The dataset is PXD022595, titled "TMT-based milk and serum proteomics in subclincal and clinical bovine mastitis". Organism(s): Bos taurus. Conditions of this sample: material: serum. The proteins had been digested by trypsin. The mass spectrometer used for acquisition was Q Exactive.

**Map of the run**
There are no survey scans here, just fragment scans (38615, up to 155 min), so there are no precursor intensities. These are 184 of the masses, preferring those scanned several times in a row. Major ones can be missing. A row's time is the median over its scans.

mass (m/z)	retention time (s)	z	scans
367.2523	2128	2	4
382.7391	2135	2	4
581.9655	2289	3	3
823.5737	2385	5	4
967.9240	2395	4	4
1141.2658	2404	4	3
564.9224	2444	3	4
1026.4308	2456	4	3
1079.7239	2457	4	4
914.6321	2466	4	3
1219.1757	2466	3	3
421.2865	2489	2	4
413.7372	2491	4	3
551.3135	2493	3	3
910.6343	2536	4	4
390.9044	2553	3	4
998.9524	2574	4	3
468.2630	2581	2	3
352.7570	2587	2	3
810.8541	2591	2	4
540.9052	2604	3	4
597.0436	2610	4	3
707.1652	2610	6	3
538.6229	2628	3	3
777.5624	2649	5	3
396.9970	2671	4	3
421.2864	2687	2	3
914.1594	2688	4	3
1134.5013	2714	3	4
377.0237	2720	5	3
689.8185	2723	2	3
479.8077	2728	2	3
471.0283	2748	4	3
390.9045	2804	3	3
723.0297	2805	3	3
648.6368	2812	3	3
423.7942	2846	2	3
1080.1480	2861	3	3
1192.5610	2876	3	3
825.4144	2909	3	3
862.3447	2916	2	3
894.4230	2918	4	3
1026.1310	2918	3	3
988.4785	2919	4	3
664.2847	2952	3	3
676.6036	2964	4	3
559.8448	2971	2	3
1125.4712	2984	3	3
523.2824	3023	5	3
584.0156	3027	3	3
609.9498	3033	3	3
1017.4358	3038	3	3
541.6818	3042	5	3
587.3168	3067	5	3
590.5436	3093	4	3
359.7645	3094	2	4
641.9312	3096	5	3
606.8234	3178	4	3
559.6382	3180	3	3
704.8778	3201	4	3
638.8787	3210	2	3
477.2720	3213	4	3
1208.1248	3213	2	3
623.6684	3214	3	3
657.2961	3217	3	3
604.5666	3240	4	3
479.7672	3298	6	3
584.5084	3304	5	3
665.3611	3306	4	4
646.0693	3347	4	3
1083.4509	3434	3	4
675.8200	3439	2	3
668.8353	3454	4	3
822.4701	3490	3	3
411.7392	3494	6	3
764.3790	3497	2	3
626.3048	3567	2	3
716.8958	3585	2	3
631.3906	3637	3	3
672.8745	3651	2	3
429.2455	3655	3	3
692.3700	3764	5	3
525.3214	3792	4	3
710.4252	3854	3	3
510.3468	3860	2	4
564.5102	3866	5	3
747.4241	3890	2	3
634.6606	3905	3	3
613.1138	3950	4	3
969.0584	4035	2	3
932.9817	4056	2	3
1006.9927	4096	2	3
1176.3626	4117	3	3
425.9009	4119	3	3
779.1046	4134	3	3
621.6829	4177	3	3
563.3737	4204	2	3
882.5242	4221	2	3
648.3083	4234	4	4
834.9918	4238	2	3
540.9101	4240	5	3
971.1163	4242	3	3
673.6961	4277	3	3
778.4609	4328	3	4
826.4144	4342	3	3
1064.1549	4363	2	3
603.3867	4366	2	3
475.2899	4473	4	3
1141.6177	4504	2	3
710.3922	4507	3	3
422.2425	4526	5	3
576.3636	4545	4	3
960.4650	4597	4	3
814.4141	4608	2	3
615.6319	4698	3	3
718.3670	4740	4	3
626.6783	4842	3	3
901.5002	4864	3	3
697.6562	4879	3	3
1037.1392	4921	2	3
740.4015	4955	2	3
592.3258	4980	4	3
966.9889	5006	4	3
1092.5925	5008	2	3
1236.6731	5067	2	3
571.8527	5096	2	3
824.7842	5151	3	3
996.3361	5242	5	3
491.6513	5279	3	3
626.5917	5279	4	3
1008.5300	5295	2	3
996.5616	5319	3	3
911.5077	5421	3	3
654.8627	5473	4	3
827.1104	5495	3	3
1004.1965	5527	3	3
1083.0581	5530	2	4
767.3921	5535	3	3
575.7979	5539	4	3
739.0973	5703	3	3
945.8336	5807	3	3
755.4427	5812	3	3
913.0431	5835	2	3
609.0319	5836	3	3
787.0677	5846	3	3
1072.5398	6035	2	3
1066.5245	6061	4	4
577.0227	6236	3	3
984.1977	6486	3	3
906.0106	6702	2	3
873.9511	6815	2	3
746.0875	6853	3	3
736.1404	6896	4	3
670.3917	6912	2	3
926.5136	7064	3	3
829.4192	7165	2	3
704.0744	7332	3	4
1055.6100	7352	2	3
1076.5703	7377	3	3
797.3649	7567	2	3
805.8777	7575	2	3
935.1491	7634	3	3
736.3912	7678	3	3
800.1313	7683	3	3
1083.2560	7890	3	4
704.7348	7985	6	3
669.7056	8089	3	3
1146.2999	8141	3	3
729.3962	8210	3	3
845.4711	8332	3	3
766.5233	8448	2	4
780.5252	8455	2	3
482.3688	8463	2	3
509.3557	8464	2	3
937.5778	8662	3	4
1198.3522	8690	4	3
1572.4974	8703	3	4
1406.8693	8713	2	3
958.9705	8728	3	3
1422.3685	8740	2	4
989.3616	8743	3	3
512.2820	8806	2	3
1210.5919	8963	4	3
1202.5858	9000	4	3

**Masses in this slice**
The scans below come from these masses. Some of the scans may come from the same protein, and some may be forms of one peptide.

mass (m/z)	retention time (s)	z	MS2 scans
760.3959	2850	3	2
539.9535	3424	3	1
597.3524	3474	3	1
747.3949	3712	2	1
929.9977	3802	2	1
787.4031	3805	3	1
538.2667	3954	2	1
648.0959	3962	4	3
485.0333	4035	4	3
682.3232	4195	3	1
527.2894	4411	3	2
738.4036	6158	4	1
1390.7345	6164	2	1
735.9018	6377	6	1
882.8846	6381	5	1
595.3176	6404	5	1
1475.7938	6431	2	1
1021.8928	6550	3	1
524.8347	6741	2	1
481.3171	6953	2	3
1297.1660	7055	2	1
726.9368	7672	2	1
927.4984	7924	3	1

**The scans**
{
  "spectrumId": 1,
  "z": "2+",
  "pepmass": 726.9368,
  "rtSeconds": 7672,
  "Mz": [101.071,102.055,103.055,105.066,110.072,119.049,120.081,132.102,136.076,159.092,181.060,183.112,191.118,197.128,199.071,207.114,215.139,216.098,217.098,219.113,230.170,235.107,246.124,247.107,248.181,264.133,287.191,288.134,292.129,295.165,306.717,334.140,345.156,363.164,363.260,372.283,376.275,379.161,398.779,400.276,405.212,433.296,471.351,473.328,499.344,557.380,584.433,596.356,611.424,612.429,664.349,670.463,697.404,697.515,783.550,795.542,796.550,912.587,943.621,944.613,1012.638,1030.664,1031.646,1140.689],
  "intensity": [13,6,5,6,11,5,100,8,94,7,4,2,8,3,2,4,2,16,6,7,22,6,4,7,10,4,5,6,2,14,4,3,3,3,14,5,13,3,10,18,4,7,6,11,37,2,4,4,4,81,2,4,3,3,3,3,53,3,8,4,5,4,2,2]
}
Ions assigned: 132.102 y(1), 295.165 y(2), 287.191 b(1), 400.276 b(2), 499.344 b(3), 612.429 b(4), 796.550 b(6), 943.621 b(7), 405.212 y(3)-H2O, 1012.638 b(8)-H2O, 1140.689 b(9)-H2O, 372.283 a(2), 471.351 a(3), 584.433 a(4), 191.118 internal-AF-CO, 207.114 internal-FS-CO, 216.098 internal-SQ, 217.098 internal-FS-H2O, 219.113 internal-AF, 235.107 internal-FS, 264.133 internal-QY-CO, 292.129 internal-QY, 345.156 internal-FSQ-H2O, 363.164 internal-FSQ, 379.161 internal-SQY, 101.071 Imm-Q, 120.081 Imm-F, 136.076 Imm-Y, 230.170 whole tag
Likeliest peptide: [+229.1629]-GLVLIAFSQYL
P(correct): 0.99
Competing matches: n/a
Protein: Albumin (ALB, P02769)

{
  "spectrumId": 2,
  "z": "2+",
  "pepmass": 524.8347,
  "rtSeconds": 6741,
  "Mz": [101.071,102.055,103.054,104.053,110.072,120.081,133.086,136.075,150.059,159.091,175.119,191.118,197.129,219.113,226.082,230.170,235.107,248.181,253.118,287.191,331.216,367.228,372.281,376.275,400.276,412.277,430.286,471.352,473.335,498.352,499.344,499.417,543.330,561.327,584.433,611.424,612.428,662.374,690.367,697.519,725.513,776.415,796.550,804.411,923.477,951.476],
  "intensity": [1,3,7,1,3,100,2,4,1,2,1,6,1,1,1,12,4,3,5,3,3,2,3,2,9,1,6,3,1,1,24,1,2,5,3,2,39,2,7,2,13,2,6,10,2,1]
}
Relative to scan 1, this peptide measures about 404.20 Da lighter. The peaks in common include that scan's b(1), b(2), b(3), b(4) and b(6).
Ions assigned: 253.118 y(2), 287.191 b(1), 400.276 b(2), 499.344 b(3), 612.428 b(4), 725.513 b(5), 796.550 b(6), 235.107 y(2)-H2O, 372.281 a(2), 471.352 a(3), 584.433 a(4), 697.519 a(5), 191.118 internal-AF-CO, 219.113 internal-AF, 120.081 Imm-F, 230.170 whole tag
Likeliest peptide: [+229.1629]-GLVLIAFS
P(correct): 0.98
Competing matches: n/a
Protein: Albumin (ALB, P02769)

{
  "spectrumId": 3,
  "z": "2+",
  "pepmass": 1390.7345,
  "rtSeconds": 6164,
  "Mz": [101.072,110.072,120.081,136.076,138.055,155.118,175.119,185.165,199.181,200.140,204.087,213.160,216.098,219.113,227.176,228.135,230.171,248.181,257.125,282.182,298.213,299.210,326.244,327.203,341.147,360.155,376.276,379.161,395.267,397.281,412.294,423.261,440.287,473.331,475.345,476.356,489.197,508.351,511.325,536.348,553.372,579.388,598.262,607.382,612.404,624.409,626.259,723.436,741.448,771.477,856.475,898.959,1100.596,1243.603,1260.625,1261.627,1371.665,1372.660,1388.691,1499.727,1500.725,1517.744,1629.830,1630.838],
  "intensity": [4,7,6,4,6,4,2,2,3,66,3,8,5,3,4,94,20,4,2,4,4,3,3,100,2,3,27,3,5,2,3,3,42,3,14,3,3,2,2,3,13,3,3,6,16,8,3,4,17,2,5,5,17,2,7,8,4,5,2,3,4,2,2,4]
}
Ions assigned: 376.276 y(1), 475.345 y(2), 612.404 y(3), 741.448 y(4), 856.475 y(5), 1100.596 y(7), 1260.625 y(8), 1388.691 y(9), 1629.830 y(11), 723.436 y(4)-H2O, 1243.603 y(8)-NH3, 1371.665 y(9)-NH3, 1499.727 y(10)-NH3, 298.213 internal-LIA, 360.155 internal-PFD, 379.161 internal-SQY, 489.197 internal-PFDE, 626.259 internal-PFDEH, 101.072 Imm-Q, 110.072 Imm-H, 120.081 Imm-F, 136.076 Imm-Y, 230.171 whole tag, 1261.627 y(8) isotope, 1372.660 y(9)-NH3 isotope, 1500.725 y(10)-NH3 isotope
Likeliest peptide: [+229.1629]-VLIAFSQYLQQC[+57.0215]PFDEHVK[+229.1629]
P(correct): 0.90
Competing matches: n/a
Protein: Albumin (ALB, P02769)

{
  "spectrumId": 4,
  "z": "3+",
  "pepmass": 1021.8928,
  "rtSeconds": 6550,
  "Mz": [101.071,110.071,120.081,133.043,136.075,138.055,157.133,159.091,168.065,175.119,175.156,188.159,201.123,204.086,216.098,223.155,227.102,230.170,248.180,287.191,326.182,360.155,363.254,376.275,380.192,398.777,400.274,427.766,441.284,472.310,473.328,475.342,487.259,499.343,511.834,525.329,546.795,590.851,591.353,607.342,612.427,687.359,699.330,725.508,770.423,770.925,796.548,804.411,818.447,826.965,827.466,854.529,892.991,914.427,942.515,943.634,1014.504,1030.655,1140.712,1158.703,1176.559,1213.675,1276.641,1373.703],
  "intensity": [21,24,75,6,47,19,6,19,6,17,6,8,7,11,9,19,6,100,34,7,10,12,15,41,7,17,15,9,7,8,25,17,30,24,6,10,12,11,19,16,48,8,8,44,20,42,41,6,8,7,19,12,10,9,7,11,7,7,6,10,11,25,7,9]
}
Compared with scan 1, the neutral mass is about 1610.80 Da heavier. Recurring here: that scan's b(1), b(2), b(3), b(4) and b(6).
Ions assigned: 854.529 y(5), 427.766 y(5)^2, 1213.675 y(8), 607.342 y(8)^2, 1373.703 y(9), 687.359 y(9)^2, 287.191 b(1), 400.274 b(2), 499.343 b(3), 612.427 b(4), 725.508 b(5), 796.548 b(6), 1030.655 b(8), 1158.703 b(9), 360.155 internal-PFD, 101.071 Imm-Q, 110.071 Imm-H, 120.081 Imm-F, 133.043 Imm-C(cam), 136.075 Imm-Y, 230.170 whole tag
Likeliest peptide: [+229.1629]-GLVLIAFSQYLQQC[+57.0215]PFDEHVK[+229.1629]L
P(correct): 0.99
Competing matches: n/a
Protein: Albumin (ALB, P02769)

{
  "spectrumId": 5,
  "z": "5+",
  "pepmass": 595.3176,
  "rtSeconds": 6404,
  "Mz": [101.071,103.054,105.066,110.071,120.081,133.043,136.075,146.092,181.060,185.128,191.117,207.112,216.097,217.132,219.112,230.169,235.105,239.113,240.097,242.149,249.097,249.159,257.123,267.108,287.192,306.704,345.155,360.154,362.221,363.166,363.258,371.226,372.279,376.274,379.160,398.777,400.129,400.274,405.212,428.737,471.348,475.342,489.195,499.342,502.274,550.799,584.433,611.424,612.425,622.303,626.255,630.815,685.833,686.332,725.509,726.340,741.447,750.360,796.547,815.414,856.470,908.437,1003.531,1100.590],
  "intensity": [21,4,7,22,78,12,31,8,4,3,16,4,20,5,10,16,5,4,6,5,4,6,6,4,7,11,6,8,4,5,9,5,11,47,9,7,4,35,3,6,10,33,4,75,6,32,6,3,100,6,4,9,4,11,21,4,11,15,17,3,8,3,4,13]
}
Ions assigned: none made
Likeliest peptide: no confident match

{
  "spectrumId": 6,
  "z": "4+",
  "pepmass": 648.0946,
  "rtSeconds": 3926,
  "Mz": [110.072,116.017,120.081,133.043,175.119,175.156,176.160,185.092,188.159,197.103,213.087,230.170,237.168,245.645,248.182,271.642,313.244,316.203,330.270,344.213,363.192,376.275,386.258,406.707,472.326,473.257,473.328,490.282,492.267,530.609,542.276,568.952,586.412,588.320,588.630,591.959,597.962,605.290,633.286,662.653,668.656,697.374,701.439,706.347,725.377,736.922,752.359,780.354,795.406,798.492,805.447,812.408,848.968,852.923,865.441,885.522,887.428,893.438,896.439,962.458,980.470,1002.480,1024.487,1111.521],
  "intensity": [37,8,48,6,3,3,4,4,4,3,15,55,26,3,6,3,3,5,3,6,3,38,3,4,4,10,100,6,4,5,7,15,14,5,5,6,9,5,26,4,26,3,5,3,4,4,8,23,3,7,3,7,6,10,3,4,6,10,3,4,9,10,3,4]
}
Ions assigned: 376.275 y(1), 473.328 y(2), 237.168 y(2)^2, 586.412 y(3), 701.439 y(4), 798.492 y(5), 885.522 y(6), 736.922 y(9)^2, 805.447 y(10)^2, 848.968 y(11)^2, 344.213 b(1), 473.257 b(2), 633.286 b(3), 780.354 b(4), 893.438 b(5), 980.470 b(6), 492.267 b(8)^3, 795.406 b(9)^2, 530.609 b(9)^3, 852.923 b(10)^2, 568.952 b(10)^3, 896.439 b(11)^2, 597.962 b(11)^3, 1002.480 b(13)^2, 668.656 b(13)^3, 706.347 b(14)^3, 962.458 b(6)-H2O, 887.428 b(11)-H2O^2, 605.290 a(3), 752.359 a(4), 865.441 a(5), 185.092 internal-SP, 213.087 internal-PD, 588.320 internal-K[+229.1629]DD, 725.377 internal-HK[+229.1629]DD, 110.072 Imm-H, 120.081 Imm-F, 133.043 Imm-C(cam), 230.170 whole tag
Likeliest peptide: [+229.1629]-NEC[+57.0215]FLSHK[+229.1629]DDSPDLPK[+229.1629]
P(correct): 0.99
Competing matches: n/a
Protein: Albumin (ALB, P02769)

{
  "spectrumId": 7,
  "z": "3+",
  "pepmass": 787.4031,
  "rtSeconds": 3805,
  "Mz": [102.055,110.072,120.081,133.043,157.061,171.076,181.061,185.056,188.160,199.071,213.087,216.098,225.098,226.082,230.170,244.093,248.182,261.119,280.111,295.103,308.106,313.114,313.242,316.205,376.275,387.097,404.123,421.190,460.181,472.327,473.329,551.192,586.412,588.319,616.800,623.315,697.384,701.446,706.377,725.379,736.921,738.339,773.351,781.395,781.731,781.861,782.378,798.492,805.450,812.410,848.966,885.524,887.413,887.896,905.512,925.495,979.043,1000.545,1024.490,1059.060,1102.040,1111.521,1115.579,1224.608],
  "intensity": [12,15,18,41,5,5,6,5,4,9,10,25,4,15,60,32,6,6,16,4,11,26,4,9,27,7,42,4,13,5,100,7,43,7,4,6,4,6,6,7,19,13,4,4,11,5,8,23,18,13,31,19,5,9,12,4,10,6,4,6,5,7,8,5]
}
Relative to scan 6, the neutral mass is about 229.16 Da lighter. Recurring here: scan 6's y(1), y(2), y(3), y(5), y(6), y(9)^2, y(10)^2 and y(11)^2. Moved by the same mass, divided by the ion's charge: scan 6's b(2) to 244.093, b(3) to 404.123, b(4) to 551.192, b(10)^2 to 738.339, b(11)^2 to 781.861.
Ions assigned: 376.275 y(1), 473.329 y(2), 586.412 y(3), 798.492 y(5), 885.524 y(6), 1000.545 y(7), 1115.579 y(8), 736.921 y(9)^2, 805.450 y(10)^2, 848.966 y(11)^2, 905.512 y(12)^2, 979.043 y(13)^2, 1059.060 y(14)^2, 706.377 y(14)^3, 244.093 b(2), 404.123 b(3), 551.192 b(4), 623.315 b(8)^2, 738.339 b(10)^2, 781.861 b(11)^2, 887.896 b(13)^2, 226.082 b(2)-H2O, 387.097 b(3)-NH3, 773.351 b(11)-NH3^2, 216.098 a(2), 781.395 precursor-H2O^3, 781.731 precursor-NH3^3, 213.087 internal-PD, 225.098 internal-SH, 280.111 internal-C[+57.0215]F-CO, 308.106 internal-C[+57.0215]F, 421.190 internal-C[+57.0215]FL, 588.319 internal-K[+229.1629]DD, 697.384 internal-SHK[+229.1629]D, 725.379 internal-HK[+229.1629]DD, 102.055 Imm-E, 110.072 Imm-H, 120.081 Imm-F, 133.043 Imm-C(cam), 230.170 whole tag
Likeliest peptide: NEC[+57.0215]FLSHK[+229.1629]DDSPDLPK[+229.1629]
P(correct): 0.99
Competing matches: n/a
Protein: Albumin (ALB, P02769)

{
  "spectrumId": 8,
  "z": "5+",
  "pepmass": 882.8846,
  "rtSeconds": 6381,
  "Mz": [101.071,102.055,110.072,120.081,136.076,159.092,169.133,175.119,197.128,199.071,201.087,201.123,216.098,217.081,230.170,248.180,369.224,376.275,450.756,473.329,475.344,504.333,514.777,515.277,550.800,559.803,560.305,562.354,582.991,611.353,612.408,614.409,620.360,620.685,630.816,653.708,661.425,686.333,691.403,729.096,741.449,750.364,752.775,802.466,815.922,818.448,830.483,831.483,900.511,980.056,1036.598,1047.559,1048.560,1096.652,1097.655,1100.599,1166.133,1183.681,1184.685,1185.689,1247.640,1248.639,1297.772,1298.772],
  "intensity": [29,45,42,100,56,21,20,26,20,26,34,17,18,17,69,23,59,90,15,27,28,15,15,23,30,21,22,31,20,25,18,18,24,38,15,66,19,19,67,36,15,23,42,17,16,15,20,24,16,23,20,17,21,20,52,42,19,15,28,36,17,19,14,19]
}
Relative to scan 3, the neutral mass is about 1629.93 Da heavier. Recurring here: scan 3's y(1), y(2), y(3), y(4) and y(7).
Ions assigned: 376.275 y(1), 475.344 y(2), 612.408 y(3), 741.449 y(4), 1100.599 y(7), 550.800 y(7)^2, 630.816 y(8)^2, 620.360 b(3), 1048.560 b(7), 582.991 b(11)^3, 620.685 b(12)^3, 980.056 b(13)^2, 653.708 b(13)^3, 1036.598 b(14)^2, 691.403 b(14)^3, 729.096 b(15)^3, 752.775 b(16)^3, 686.333 y(9)-NH3^2, 750.364 y(10)-NH3^2, 216.098 internal-SQ, 562.354 internal-FK[+229.1629]G, 101.071 Imm-Q, 102.055 Imm-E, 110.072 Imm-H, 120.081 Imm-F, 136.076 Imm-Y, 230.170 whole tag
Likeliest peptide: FK[+229.1629]DLGEEHFK[+229.1629]GLVLIAFSQYLQQC[+57.0215]PFDEHVK[+229.1629]
P(correct): 0.90
Competing matches: n/a
Protein: Albumin (ALB, P02769)

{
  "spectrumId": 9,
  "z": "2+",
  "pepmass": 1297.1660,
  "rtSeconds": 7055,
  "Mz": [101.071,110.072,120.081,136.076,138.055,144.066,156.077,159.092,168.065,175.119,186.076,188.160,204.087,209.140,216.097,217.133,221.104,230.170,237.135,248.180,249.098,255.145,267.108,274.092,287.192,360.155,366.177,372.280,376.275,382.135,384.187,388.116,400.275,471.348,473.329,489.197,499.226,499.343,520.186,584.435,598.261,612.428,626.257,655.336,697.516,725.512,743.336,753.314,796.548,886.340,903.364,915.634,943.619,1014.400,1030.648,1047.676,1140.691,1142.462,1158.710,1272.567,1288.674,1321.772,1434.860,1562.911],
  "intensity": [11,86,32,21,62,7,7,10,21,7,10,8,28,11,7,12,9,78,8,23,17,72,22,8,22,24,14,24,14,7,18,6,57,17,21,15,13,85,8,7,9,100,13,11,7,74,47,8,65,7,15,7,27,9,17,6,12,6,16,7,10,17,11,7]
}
Compared with scan 4, this peptide measures about 470.34 Da lighter. Recurring here: scan 4's b(1), b(2), b(3), b(4), b(5), b(6), b(8) and b(9). Shifted by that mass: scan 4's y(5) to 384.187 (y(3) here), y(8) to 743.336 (y(6) here), y(9) to 903.364 (y(7) here).
Ions assigned: 255.145 y(2), 384.187 y(3), 743.336 y(6), 903.364 y(7), 1272.567 y(10), 287.192 b(1), 400.275 b(2), 499.343 b(3), 612.428 b(4), 725.512 b(5), 796.548 b(6), 943.619 b(7), 1030.648 b(8), 1158.710 b(9), 1321.772 b(10), 1434.860 b(11), 1562.911 b(12), 237.135 y(2)-H2O, 366.177 y(3)-H2O, 1014.400 y(8)-NH3, 1142.462 y(9)-NH3, 1140.691 b(9)-H2O, 372.280 a(2), 471.348 a(3), 584.435 a(4), 697.516 a(5), 216.097 internal-SQ, 249.098 internal-EH-H2O, 267.108 internal-EH, 360.155 internal-PFD, 382.135 internal-DEH, 489.197 internal-PFDE, 520.186 internal-C[+57.0215]PFD, 626.257 internal-PFDEH, 101.071 Imm-Q, 110.072 Imm-H, 120.081 Imm-F, 136.076 Imm-Y, 230.170 whole tag
Likeliest peptide: [+229.1629]-GLVLIAFSQYLQQC[+57.0215]PFDEHV
P(correct): 0.99
Competing matches: n/a
Protein: Albumin (ALB, P02769)

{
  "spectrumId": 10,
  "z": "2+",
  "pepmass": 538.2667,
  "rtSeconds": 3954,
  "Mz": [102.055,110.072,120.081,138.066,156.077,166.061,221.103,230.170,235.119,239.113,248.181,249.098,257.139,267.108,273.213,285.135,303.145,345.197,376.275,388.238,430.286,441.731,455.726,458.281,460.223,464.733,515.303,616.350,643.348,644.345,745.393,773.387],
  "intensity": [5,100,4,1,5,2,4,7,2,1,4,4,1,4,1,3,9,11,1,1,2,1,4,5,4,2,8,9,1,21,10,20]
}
Ions assigned: 303.145 y(2), 345.197 b(1), 458.281 b(2), 515.303 b(3), 644.345 b(4), 773.387 b(5), 455.726 b(6)^2, 285.135 y(2)-H2O, 430.286 a(2), 616.350 a(4), 745.393 a(5), 239.113 internal-EH-CO, 249.098 internal-EH-H2O, 267.108 internal-EH, 102.055 Imm-E, 110.072 Imm-H, 120.081 Imm-F, 230.170 whole tag
Likeliest peptide: [+229.1629]-DLGEEHF
P(correct): 0.98
Competing matches: n/a
Protein: Albumin (ALB, P02769)

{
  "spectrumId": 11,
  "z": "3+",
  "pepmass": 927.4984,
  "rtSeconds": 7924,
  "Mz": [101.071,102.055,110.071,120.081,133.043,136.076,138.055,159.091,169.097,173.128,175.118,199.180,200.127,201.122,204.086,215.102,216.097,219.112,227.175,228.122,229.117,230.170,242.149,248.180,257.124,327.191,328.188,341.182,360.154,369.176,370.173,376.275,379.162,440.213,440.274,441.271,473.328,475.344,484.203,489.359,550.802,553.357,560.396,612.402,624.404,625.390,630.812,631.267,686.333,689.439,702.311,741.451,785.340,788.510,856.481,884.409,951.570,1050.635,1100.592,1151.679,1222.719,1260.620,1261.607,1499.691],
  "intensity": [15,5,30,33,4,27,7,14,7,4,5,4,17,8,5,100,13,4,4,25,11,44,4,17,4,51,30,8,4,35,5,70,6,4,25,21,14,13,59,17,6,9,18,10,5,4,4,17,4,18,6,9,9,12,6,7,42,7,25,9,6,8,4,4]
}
The same neutral mass as scan 3, in a different charge state, but 29 min later. Shared peaks include scan 3's y(1), y(2), y(3), y(4), y(5), y(7) and y(8).
Ions assigned: 376.275 y(1), 475.344 y(2), 612.402 y(3), 741.451 y(4), 856.481 y(5), 1100.592 y(7), 550.802 y(7)^2, 1260.620 y(8), 630.812 y(8)^2, 1151.679 b(8), 686.333 y(9)-NH3^2, 1499.691 y(10)-NH3, 360.154 internal-PFD, 379.162 internal-SQY, 101.071 Imm-Q, 102.055 Imm-E, 110.071 Imm-H, 120.081 Imm-F, 133.043 Imm-C(cam), 136.076 Imm-Y, 230.170 whole tag
Likeliest peptide: [+229.1629]-VLIAFSQYLQQC[+57.0215]PFDEHVK[+229.1629]
P(correct): 0.90
Competing matches: n/a
Protein: Albumin (ALB, P02769)

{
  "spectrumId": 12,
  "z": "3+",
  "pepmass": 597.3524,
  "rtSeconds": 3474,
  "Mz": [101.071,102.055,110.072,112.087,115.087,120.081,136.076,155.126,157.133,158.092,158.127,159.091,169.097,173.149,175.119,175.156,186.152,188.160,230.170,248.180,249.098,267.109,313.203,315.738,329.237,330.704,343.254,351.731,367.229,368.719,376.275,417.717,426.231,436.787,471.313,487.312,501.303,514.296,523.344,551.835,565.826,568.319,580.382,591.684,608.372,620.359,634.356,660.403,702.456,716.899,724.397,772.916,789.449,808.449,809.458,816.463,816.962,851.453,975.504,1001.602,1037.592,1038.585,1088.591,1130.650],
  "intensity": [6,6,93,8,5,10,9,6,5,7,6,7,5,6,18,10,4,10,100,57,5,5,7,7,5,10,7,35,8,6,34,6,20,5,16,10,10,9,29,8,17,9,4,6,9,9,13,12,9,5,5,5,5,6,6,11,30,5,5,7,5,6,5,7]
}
Ions assigned: 376.275 y(1), 523.344 y(2), 660.403 y(3), 330.704 y(3)^2, 789.449 y(4), 975.504 y(6), 1088.591 y(7), 702.456 b(2), 351.731 b(2)^2, 436.787 b(4)^2, 1001.602 b(5), 501.303 b(5)^2, 1130.650 b(6), 565.826 b(6)^2, 634.356 b(7)^2, 591.684 precursor-NH3^3, 102.055 Imm-E, 110.072 Imm-H, 120.081 Imm-F, 230.170 whole tag
Likeliest peptide: [+229.1629]-K[+229.1629]DLGEEHFK[+229.1629]
P(correct): 0.99
Competing matches: n/a
Protein: Albumin (ALB, P02769)

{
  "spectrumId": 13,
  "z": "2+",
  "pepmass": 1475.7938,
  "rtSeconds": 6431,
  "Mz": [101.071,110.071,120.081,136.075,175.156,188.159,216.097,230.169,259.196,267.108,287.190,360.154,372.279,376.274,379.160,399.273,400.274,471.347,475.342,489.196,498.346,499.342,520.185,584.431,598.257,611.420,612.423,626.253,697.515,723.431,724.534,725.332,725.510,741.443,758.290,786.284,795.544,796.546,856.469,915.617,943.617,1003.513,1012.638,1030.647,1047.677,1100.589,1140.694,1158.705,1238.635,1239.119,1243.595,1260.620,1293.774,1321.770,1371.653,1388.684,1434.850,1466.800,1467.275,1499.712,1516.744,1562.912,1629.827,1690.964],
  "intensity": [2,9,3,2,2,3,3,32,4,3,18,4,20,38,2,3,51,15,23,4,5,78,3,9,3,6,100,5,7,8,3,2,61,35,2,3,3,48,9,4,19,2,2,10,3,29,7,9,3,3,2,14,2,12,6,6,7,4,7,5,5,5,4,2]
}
Against scan 4, this peptide measures about 113.08 Da lighter. Recurring here: that scan's b(1), b(2), b(3), b(4), b(5), b(6), b(8) and b(9). Moved by the same mass: that scan's y(5) to 741.443 (y(4) here), y(8) to 1100.589 (y(7) here), y(9) to 1260.620 (y(8) here).
Ions assigned: 376.274 y(1), 475.342 y(2), 741.443 y(4), 856.469 y(5), 1100.589 y(7), 1260.620 y(8), 1388.684 y(9), 1516.744 y(10), 1629.827 y(11), 287.190 b(1), 400.274 b(2), 499.342 b(3), 612.423 b(4), 725.510 b(5), 796.546 b(6), 943.617 b(7), 1030.647 b(8), 1158.705 b(9), 1321.770 b(10), 1434.850 b(11), 1562.912 b(12), 1690.964 b(13), 1238.635 b(19)^2, 723.431 y(4)-H2O, 1243.595 y(8)-NH3, 1371.653 y(9)-NH3, 1499.712 y(10)-NH3, 1012.638 b(8)-H2O, 1140.694 b(9)-H2O, 259.196 a(1), 372.279 a(2), 471.347 a(3), 584.431 a(4), 697.515 a(5), 915.617 a(7), 1293.774 a(10), 1466.800 precursor-H2O^2, 1467.275 precursor-NH3^2, 216.097 internal-SQ, 267.108 internal-EH, 360.154 internal-PFD, 379.160 internal-SQY, 489.196 internal-PFDE, 520.185 internal-C[+57.0215]PFD, 626.253 internal-PFDEH, 101.071 Imm-Q, 110.071 Imm-H, 120.081 Imm-F, 136.075 Imm-Y, 230.169 whole tag
Likeliest peptide: [+229.1629]-GLVLIAFSQYLQQC[+57.0215]PFDEHVK[+229.1629]
P(correct): 0.99
Competing matches: n/a
Protein: Albumin (ALB, P02769)

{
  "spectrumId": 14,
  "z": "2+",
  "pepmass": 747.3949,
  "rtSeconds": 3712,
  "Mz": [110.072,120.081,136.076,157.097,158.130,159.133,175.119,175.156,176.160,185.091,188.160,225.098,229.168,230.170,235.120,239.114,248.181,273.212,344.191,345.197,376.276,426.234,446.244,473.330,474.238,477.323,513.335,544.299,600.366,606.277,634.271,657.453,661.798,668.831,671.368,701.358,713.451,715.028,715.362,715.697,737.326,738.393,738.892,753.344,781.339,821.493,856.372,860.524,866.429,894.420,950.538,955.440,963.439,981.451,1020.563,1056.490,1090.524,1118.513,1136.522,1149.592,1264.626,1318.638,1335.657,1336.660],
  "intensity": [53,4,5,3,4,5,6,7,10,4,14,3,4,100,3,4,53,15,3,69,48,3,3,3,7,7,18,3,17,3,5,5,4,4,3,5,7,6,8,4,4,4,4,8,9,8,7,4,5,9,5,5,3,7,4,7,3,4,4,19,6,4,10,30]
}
Ions assigned: 376.276 y(1), 513.335 y(2), 600.366 y(3), 713.451 y(4), 860.524 y(5), 1149.592 y(7), 345.197 b(1), 474.238 b(2), 634.271 b(3), 781.339 b(4), 894.420 b(5), 981.451 b(6), 1118.513 b(7), 963.439 b(6)-H2O, 446.244 a(2), 606.277 a(3), 753.344 a(4), 866.429 a(5), 1090.524 a(7), 738.393 precursor-H2O^2, 225.098 internal-SH, 110.072 Imm-H, 120.081 Imm-F, 230.170 whole tag, 738.892 precursor-H2O^2 isotope
Likeliest peptide: [+229.1629]-N[+0.9840]EC[+57.0215]FLSHK[+229.1629]
P(correct): 0.99
Competing matches: n/a
Protein: Albumin (ALB, P02769)

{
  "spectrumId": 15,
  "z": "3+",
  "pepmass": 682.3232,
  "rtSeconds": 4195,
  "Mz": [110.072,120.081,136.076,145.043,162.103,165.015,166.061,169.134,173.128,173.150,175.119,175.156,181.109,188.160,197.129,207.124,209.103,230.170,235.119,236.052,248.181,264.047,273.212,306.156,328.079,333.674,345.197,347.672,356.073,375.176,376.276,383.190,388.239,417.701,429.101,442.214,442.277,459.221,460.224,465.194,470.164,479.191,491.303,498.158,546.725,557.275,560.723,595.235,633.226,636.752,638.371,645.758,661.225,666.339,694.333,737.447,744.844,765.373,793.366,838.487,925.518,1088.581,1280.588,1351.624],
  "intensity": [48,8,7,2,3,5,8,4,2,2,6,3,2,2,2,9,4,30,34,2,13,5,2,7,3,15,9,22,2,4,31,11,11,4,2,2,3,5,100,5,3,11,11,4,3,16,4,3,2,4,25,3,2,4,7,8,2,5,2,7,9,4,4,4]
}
Ions assigned: 376.276 y(1), 491.303 y(2), 638.371 y(3), 838.487 y(5), 925.518 y(6), 1088.581 y(7), 345.197 b(1), 460.224 b(2), 442.214 b(2)-H2O, 181.109 internal-HA-CO, 209.103 internal-HA, 110.072 Imm-H, 120.081 Imm-F, 136.076 Imm-Y, 230.170 whole tag
Likeliest peptide: [+229.1629]-DDQ[+0.9840]HAC[+57.0215]YSTVFDK[+229.1629]
P(correct): 0.90
Competing matches: n/a
Protein: a variant or close relative of Albumin (ALB, P02769)

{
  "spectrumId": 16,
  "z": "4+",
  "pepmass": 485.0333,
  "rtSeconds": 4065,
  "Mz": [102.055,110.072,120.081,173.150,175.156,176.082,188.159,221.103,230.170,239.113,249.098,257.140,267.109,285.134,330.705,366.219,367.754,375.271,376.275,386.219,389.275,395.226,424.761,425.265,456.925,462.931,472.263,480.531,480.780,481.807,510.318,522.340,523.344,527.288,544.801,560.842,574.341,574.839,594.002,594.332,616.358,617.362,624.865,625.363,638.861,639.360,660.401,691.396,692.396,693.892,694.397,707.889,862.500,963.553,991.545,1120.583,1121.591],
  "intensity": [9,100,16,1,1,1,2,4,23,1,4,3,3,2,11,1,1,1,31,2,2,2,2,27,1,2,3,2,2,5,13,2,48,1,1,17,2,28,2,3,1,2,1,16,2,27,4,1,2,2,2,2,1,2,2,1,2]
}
Relative to scan 12, the neutral mass is about 147.07 Da heavier. The peaks in common include that scan's y(1), y(2), y(3) and y(3)^2. Shifted by that mass, divided by the ion's charge: that scan's b(2)^2 to 425.265 (b(3)^2 here), b(4)^2 to 510.318 (b(5)^2 here), b(5)^2 to 574.839 (b(6)^2 here), b(6)^2 to 639.360 (b(7)^2 here), b(7)^2 to 707.889 (b(8)^2 here).
Ions assigned: 376.275 y(1), 523.344 y(2), 660.401 y(3), 330.705 y(3)^2, 395.226 y(4)^2, 544.801 y(7)^2, 367.754 b(2)^2, 425.265 b(3)^2, 481.807 b(4)^2, 510.318 b(5)^2, 574.839 b(6)^2, 639.360 b(7)^2, 707.889 b(8)^2, 472.263 b(8)^3, 386.219 y(4)-H2O^2, 480.531 precursor-H2O^4, 480.780 precursor-NH3^4, 239.113 internal-EH-CO, 249.098 internal-EH-H2O, 257.140 internal-HF-CO, 267.109 internal-EH, 285.134 internal-HF, 102.055 Imm-E, 110.072 Imm-H, 120.081 Imm-F, 230.170 whole tag
Likeliest peptide: [+229.1629]-FK[+229.1629]DLGEEHFK[+229.1629]
P(correct): 0.99
Competing matches: n/a
Protein: Albumin (ALB, P02769)

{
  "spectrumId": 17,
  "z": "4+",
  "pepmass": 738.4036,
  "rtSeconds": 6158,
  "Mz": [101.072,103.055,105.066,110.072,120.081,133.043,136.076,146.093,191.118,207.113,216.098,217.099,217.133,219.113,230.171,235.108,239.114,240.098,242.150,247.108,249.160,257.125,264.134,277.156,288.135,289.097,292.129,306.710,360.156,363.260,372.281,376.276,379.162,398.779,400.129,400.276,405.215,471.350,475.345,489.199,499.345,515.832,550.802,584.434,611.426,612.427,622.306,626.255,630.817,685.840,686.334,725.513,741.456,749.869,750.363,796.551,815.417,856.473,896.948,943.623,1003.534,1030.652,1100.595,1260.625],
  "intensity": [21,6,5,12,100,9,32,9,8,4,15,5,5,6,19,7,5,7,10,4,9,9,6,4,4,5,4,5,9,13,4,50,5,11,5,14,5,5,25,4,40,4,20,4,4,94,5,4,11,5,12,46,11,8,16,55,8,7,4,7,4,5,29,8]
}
Same neutral mass as scan 13, at another charge, but 5 min earlier. Recurring here: scan 13's b(6), b(7), b(8), y(1), y(2), y(5), y(7) and y(8).
Ions assigned: 376.276 y(1), 475.345 y(2), 856.473 y(5), 1003.534 y(6), 1100.595 y(7), 550.802 y(7)^2, 1260.625 y(8), 630.817 y(8)^2, 815.417 y(11)^2, 896.948 y(12)^2, 400.276 b(2), 499.345 b(3), 612.427 b(4), 725.513 b(5), 796.551 b(6), 943.623 b(7), 1030.652 b(8), 622.306 y(8)-NH3^2, 685.840 y(9)-H2O^2, 686.334 y(9)-NH3^2, 749.869 y(10)-H2O^2, 750.363 y(10)-NH3^2, 372.281 a(2), 471.350 a(3), 584.434 a(4), 191.118 internal-AF-CO, 207.113 internal-FS-CO, 216.098 internal-SQ, 217.099 internal-FS-H2O, 219.113 internal-AF, 235.108 internal-FS, 242.150 internal-LQ, 249.160 internal-YL-CO, 257.125 internal-QQ, 264.134 internal-QY-CO, 277.156 internal-YL, 289.097 internal-QC[+57.0215], 292.129 internal-QY, 360.156 internal-PFD, 379.162 internal-SQY, 405.215 internal-QYL, 489.199 internal-PFDE, 626.255 internal-PFDEH, 101.072 Imm-Q, 110.072 Imm-H, 120.081 Imm-F, 133.043 Imm-C(cam), 136.076 Imm-Y, 230.171 whole tag
Likeliest peptide: [+229.1629]-GLVLIAFSQYLQQC[+57.0215]PFDEHVK[+229.1629]
P(correct): 0.99
Competing matches: n/a
Protein: Albumin (ALB, P02769)

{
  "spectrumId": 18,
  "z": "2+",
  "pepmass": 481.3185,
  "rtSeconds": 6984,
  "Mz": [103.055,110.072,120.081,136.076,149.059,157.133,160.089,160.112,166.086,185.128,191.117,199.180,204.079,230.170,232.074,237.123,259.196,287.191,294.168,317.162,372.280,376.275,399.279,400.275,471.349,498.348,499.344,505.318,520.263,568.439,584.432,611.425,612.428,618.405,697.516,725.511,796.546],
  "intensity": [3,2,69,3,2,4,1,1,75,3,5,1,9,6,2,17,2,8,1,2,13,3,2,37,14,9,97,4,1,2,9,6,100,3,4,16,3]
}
Relative to scan 2, this peptide measures about 87.03 Da lighter. The peaks in common include that scan's b(1), b(2), b(3), b(4), b(5) and b(6). Shifted by that mass: scan 2's y(2) to 166.086 (y(1) here).
Ions assigned: 166.086 y(1), 237.123 y(2), 287.191 b(1), 400.275 b(2), 499.344 b(3), 612.428 b(4), 725.511 b(5), 796.546 b(6), 259.196 a(1), 372.280 a(2), 471.349 a(3), 584.432 a(4), 697.516 a(5), 157.133 internal-IA-CO, 185.128 internal-IA, 120.081 Imm-F, 230.170 whole tag
Likeliest peptide: [+229.1629]-GLVLIAF
P(correct): 0.99
Competing matches: n/a
Protein: Albumin (ALB, P02769)

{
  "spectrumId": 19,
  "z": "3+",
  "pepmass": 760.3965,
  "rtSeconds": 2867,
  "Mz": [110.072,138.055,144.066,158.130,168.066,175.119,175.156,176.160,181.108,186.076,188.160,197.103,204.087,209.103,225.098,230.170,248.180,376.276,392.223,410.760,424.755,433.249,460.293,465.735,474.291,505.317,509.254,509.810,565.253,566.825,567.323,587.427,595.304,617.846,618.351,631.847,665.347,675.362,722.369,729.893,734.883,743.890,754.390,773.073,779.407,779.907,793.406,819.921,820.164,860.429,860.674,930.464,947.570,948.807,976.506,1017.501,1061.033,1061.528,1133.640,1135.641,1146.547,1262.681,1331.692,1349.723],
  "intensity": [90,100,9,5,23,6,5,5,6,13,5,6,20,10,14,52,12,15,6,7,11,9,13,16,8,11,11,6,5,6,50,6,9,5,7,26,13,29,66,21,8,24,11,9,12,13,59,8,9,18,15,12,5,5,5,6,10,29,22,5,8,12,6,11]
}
Ions assigned: 376.276 y(1), 505.317 y(2), 665.347 y(3), 722.369 y(4), 793.406 y(5), 930.464 y(6), 465.735 y(6)^2, 1017.501 y(7), 509.254 y(7)^2, 1146.547 y(8), 587.427 b(1), 424.755 b(3)^2, 947.570 b(4), 474.291 b(4)^2, 509.810 b(5)^2, 1133.640 b(6), 567.323 b(6)^2, 1262.681 b(7), 631.847 b(7)^2, 1349.723 b(8), 675.362 b(8)^2, 743.890 b(9)^2, 779.407 b(10)^2, 565.253 y(8)-NH3^2, 1331.692 b(8)-H2O, 734.883 b(9)-H2O^2, 754.390 precursor-H2O^3, 181.108 internal-HA-CO, 197.103 internal-SH-CO, 209.103 internal-HA, 225.098 internal-SH, 110.072 Imm-H, 230.170 whole tag, 779.907 b(10)^2 isotope
Likeliest peptide: [+229.1629]-K[+229.1629]TC[+57.0215]VADESHAGC[+57.0215]EK[+229.1629]
P(correct): 0.99
Competing matches: n/a
Protein: Albumin (ALB, P02769)

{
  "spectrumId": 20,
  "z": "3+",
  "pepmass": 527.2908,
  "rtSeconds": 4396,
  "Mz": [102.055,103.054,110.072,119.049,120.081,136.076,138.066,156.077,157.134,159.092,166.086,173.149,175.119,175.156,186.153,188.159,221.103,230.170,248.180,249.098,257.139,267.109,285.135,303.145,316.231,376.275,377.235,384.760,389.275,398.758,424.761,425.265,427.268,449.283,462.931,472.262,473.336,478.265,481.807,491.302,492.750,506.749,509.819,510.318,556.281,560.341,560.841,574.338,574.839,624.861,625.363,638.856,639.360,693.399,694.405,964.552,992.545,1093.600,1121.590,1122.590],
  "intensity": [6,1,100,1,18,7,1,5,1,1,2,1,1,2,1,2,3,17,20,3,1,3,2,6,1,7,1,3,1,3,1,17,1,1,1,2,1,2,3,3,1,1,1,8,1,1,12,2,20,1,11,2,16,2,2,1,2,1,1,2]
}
Relative to scan 16, this peptide measures about 357.25 Da lighter. Shared peaks include scan 16's b(3)^2, b(4)^2, b(5)^2, b(6)^2 and b(7)^2. Shifted by that mass: scan 16's y(2) to 166.086 (y(1) here), y(3) to 303.145 (y(2) here).
Ions assigned: 166.086 y(1), 303.145 y(2), 377.235 b(1), 425.265 b(3)^2, 481.807 b(4)^2, 510.318 b(5)^2, 574.839 b(6)^2, 639.360 b(7)^2, 285.135 y(2)-H2O, 249.098 internal-EH-H2O, 267.109 internal-EH, 102.055 Imm-E, 110.072 Imm-H, 120.081 Imm-F, 230.170 whole tag
Likeliest peptide: [+229.1629]-FK[+229.1629]DLGEEHF
P(correct): 0.99
Competing matches: n/a
Protein: Albumin (ALB, P02769)

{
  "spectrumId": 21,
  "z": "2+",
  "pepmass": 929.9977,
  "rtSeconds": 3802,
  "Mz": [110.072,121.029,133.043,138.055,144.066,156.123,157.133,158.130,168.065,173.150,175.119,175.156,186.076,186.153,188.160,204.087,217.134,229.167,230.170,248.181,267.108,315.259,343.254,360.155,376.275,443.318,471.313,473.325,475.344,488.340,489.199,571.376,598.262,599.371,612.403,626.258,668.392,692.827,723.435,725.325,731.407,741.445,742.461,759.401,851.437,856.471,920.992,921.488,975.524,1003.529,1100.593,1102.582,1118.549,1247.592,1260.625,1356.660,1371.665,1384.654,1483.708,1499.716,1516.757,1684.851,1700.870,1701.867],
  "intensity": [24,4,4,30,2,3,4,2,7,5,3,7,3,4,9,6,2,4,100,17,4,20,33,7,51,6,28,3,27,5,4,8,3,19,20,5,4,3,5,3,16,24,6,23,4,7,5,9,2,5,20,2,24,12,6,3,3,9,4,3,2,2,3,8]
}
Relative to scan 3, this peptide measures about 921.47 Da lighter. The peaks in common include scan 3's y(1), y(2), y(3), y(4), y(7) and y(8).
Ions assigned: 376.275 y(1), 475.344 y(2), 612.403 y(3), 741.445 y(4), 1100.593 y(7), 1260.625 y(8), 343.254 b(1), 471.313 b(2), 599.371 b(3), 759.401 b(4), 1003.529 b(6), 1118.549 b(7), 1247.592 b(8), 1384.654 b(9), 692.827 b(9)^2, 1483.708 b(10), 723.435 y(4)-H2O, 1371.665 y(9)-NH3, 1499.716 y(10)-NH3, 315.259 a(1), 443.318 a(2), 571.376 a(3), 731.407 a(4), 975.524 a(6), 1356.660 a(9), 920.992 precursor-H2O^2, 921.488 precursor-NH3^2, 267.108 internal-EH, 360.155 internal-PFD, 489.199 internal-PFDE, 626.258 internal-PFDEH, 725.325 internal-PFDEHV, 110.072 Imm-H, 133.043 Imm-C(cam), 230.170 whole tag
Likeliest peptide: [+229.1629]-LQQC[+57.0215]PFDEHVK[+229.1629]
P(correct): 0.99
Competing matches: n/a
Protein: Albumin (ALB, P02769)

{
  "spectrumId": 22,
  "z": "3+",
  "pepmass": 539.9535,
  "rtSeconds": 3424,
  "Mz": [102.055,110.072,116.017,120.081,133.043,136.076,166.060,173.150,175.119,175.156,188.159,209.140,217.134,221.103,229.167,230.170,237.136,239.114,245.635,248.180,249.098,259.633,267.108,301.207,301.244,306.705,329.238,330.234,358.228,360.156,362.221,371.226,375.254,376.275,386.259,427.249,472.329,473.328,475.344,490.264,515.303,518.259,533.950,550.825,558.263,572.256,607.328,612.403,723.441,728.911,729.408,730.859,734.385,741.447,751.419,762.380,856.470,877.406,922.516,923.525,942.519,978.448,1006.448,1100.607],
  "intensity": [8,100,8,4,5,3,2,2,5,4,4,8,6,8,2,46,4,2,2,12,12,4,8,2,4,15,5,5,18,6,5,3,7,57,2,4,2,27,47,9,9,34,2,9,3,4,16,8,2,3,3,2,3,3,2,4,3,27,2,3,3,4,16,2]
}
Against scan 21, this peptide measures about 241.14 Da lighter. The peaks in common include scan 21's y(1), y(2), y(3) and y(4). Moved by the same mass: scan 21's b(3) to 358.228 (b(1) here), b(4) to 518.259 (b(2) here), b(6) to 762.380 (b(4) here), b(7) to 877.406 (b(5) here), b(8) to 1006.448 (b(6) here).
Ions assigned: 376.275 y(1), 475.344 y(2), 612.403 y(3), 306.705 y(3)^2, 741.447 y(4), 371.226 y(4)^2, 856.470 y(5), 358.228 b(1), 518.259 b(2), 762.380 b(4), 877.406 b(5), 1006.448 b(6), 572.256 b(7)^2, 723.441 y(4)-H2O, 362.221 y(4)-H2O^2, 330.234 a(1), 490.264 a(2), 734.385 a(4), 978.448 a(6), 533.950 precursor-H2O^3, 209.140 internal-HV-CO, 237.136 internal-HV, 239.114 internal-EH-CO, 249.098 internal-EH-H2O, 267.108 internal-EH, 360.156 internal-PFD, 102.055 Imm-E, 110.072 Imm-H, 120.081 Imm-F, 133.043 Imm-C(cam), 230.170 whole tag
Likeliest peptide: [+229.1629]-QC[+57.0215]PFDEHVK[+229.1629]
P(correct): 0.99
Competing matches: n/a
Protein: Albumin (ALB, P02769)

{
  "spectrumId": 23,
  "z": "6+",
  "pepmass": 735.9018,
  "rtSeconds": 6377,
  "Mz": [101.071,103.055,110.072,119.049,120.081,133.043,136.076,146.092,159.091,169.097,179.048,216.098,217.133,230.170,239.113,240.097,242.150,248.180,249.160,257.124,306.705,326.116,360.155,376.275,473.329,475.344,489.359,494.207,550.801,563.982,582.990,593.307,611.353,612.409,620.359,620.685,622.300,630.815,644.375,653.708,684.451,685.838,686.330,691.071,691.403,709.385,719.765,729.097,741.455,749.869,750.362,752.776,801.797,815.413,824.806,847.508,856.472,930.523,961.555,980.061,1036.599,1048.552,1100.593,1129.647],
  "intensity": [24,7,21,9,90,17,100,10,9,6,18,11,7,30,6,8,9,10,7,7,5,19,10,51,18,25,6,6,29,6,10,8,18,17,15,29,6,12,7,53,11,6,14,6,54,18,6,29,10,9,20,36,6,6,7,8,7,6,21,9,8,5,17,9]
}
Same neutral mass as scan 8, at another charge and at about the same time. Recurring here: that scan's b(14)^3, b(15)^3, b(16)^3, y(1), y(2), y(7), y(7)^2 and y(8)^2.
Ions assigned: 376.275 y(1), 475.344 y(2), 306.705 y(3)^2, 856.472 y(5), 1100.593 y(7), 550.801 y(7)^2, 630.815 y(8)^2, 815.413 y(11)^2, 620.359 b(3), 1048.552 b(7), 593.307 b(8)^2, 563.982 b(10)^3, 582.990 b(11)^3, 930.523 b(12)^2, 620.685 b(12)^3, 980.061 b(13)^2, 653.708 b(13)^3, 1036.599 b(14)^2, 691.403 b(14)^3, 729.097 b(15)^3, 752.776 b(16)^3, 801.797 b(17)^3, 622.300 y(8)-NH3^2, 685.838 y(9)-H2O^2, 686.330 y(9)-NH3^2, 749.869 y(10)-H2O^2, 750.362 y(10)-NH3^2, 216.098 internal-SQ, 242.150 internal-LQ, 257.124 internal-QQ, 360.155 internal-PFD, 101.071 Imm-Q, 110.072 Imm-H, 120.081 Imm-F, 133.043 Imm-C(cam), 136.076 Imm-Y, 230.170 whole tag
Likeliest peptide: FK[+229.1629]DLGEEHFK[+229.1629]GLVLIAFSQYLQQC[+57.0215]PFDEHVK[+229.1629]
P(correct): 0.99
Competing matches: n/a
Protein: Albumin (ALB, P02769)

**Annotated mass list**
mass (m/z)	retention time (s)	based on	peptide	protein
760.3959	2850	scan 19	[+229.1629]-K[+229.1629]TC[+57.0215]VADESHAGC[+57.0215]EK[+229.1629]	ALB
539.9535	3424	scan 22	[+229.1629]-QC[+57.0215]PFDEHVK[+229.1629]	ALB
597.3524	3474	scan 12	[+229.1629]-K[+229.1629]DLGEEHFK[+229.1629]	ALB
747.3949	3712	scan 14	[+229.1629]-N[+0.9840]EC[+57.0215]FLSHK[+229.1629]	ALB
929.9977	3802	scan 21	[+229.1629]-LQQC[+57.0215]PFDEHVK[+229.1629]	ALB
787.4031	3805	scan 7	NEC[+57.0215]FLSHK[+229.1629]DDSPDLPK[+229.1629]	ALB
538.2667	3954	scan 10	[+229.1629]-DLGEEHF	ALB
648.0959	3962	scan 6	[+229.1629]-NEC[+57.0215]FLSHK[+229.1629]DDSPDLPK[+229.1629]	ALB
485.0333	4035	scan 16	[+229.1629]-FK[+229.1629]DLGEEHFK[+229.1629]	ALB
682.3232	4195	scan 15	[+229.1629]-DDQ[+0.9840]HAC[+57.0215]YSTVFDK[+229.1629]	a variant or close relative of ALB
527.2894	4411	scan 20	[+229.1629]-FK[+229.1629]DLGEEHF	ALB
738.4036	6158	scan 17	[+229.1629]-GLVLIAFSQYLQQC[+57.0215]PFDEHVK[+229.1629]	ALB
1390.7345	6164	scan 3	[+229.1629]-VLIAFSQYLQQC[+57.0215]PFDEHVK[+229.1629]	ALB
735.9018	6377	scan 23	FK[+229.1629]DLGEEHFK[+229.1629]GLVLIAFSQYLQQC[+57.0215]PFDEHVK[+229.1629]	ALB
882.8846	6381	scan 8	FK[+229.1629]DLGEEHFK[+229.1629]GLVLIAFSQYLQQC[+57.0215]PFDEHVK[+229.1629]	ALB
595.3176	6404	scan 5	unassigned	-
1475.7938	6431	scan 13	[+229.1629]-GLVLIAFSQYLQQC[+57.0215]PFDEHVK[+229.1629]	ALB
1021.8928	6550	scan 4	[+229.1629]-GLVLIAFSQYLQQC[+57.0215]PFDEHVK[+229.1629]L	ALB
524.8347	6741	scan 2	[+229.1629]-GLVLIAFS	ALB
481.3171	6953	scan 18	[+229.1629]-GLVLIAF	ALB
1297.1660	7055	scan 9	[+229.1629]-GLVLIAFSQYLQQC[+57.0215]PFDEHV	ALB
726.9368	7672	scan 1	[+229.1629]-GLVLIAFSQYL	ALB
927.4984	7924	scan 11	[+229.1629]-VLIAFSQYLQQC[+57.0215]PFDEHVK[+229.1629]	ALB

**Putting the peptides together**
- Scans 1, 2, 3, 4, 6, 7, 8, 9, 10, 11, 12, 13, 14, 15, 16, 17, 18, 19, 20, 21, 22 and 23: 18 peptides of Albumin (ALB, P02769) or of its close relatives.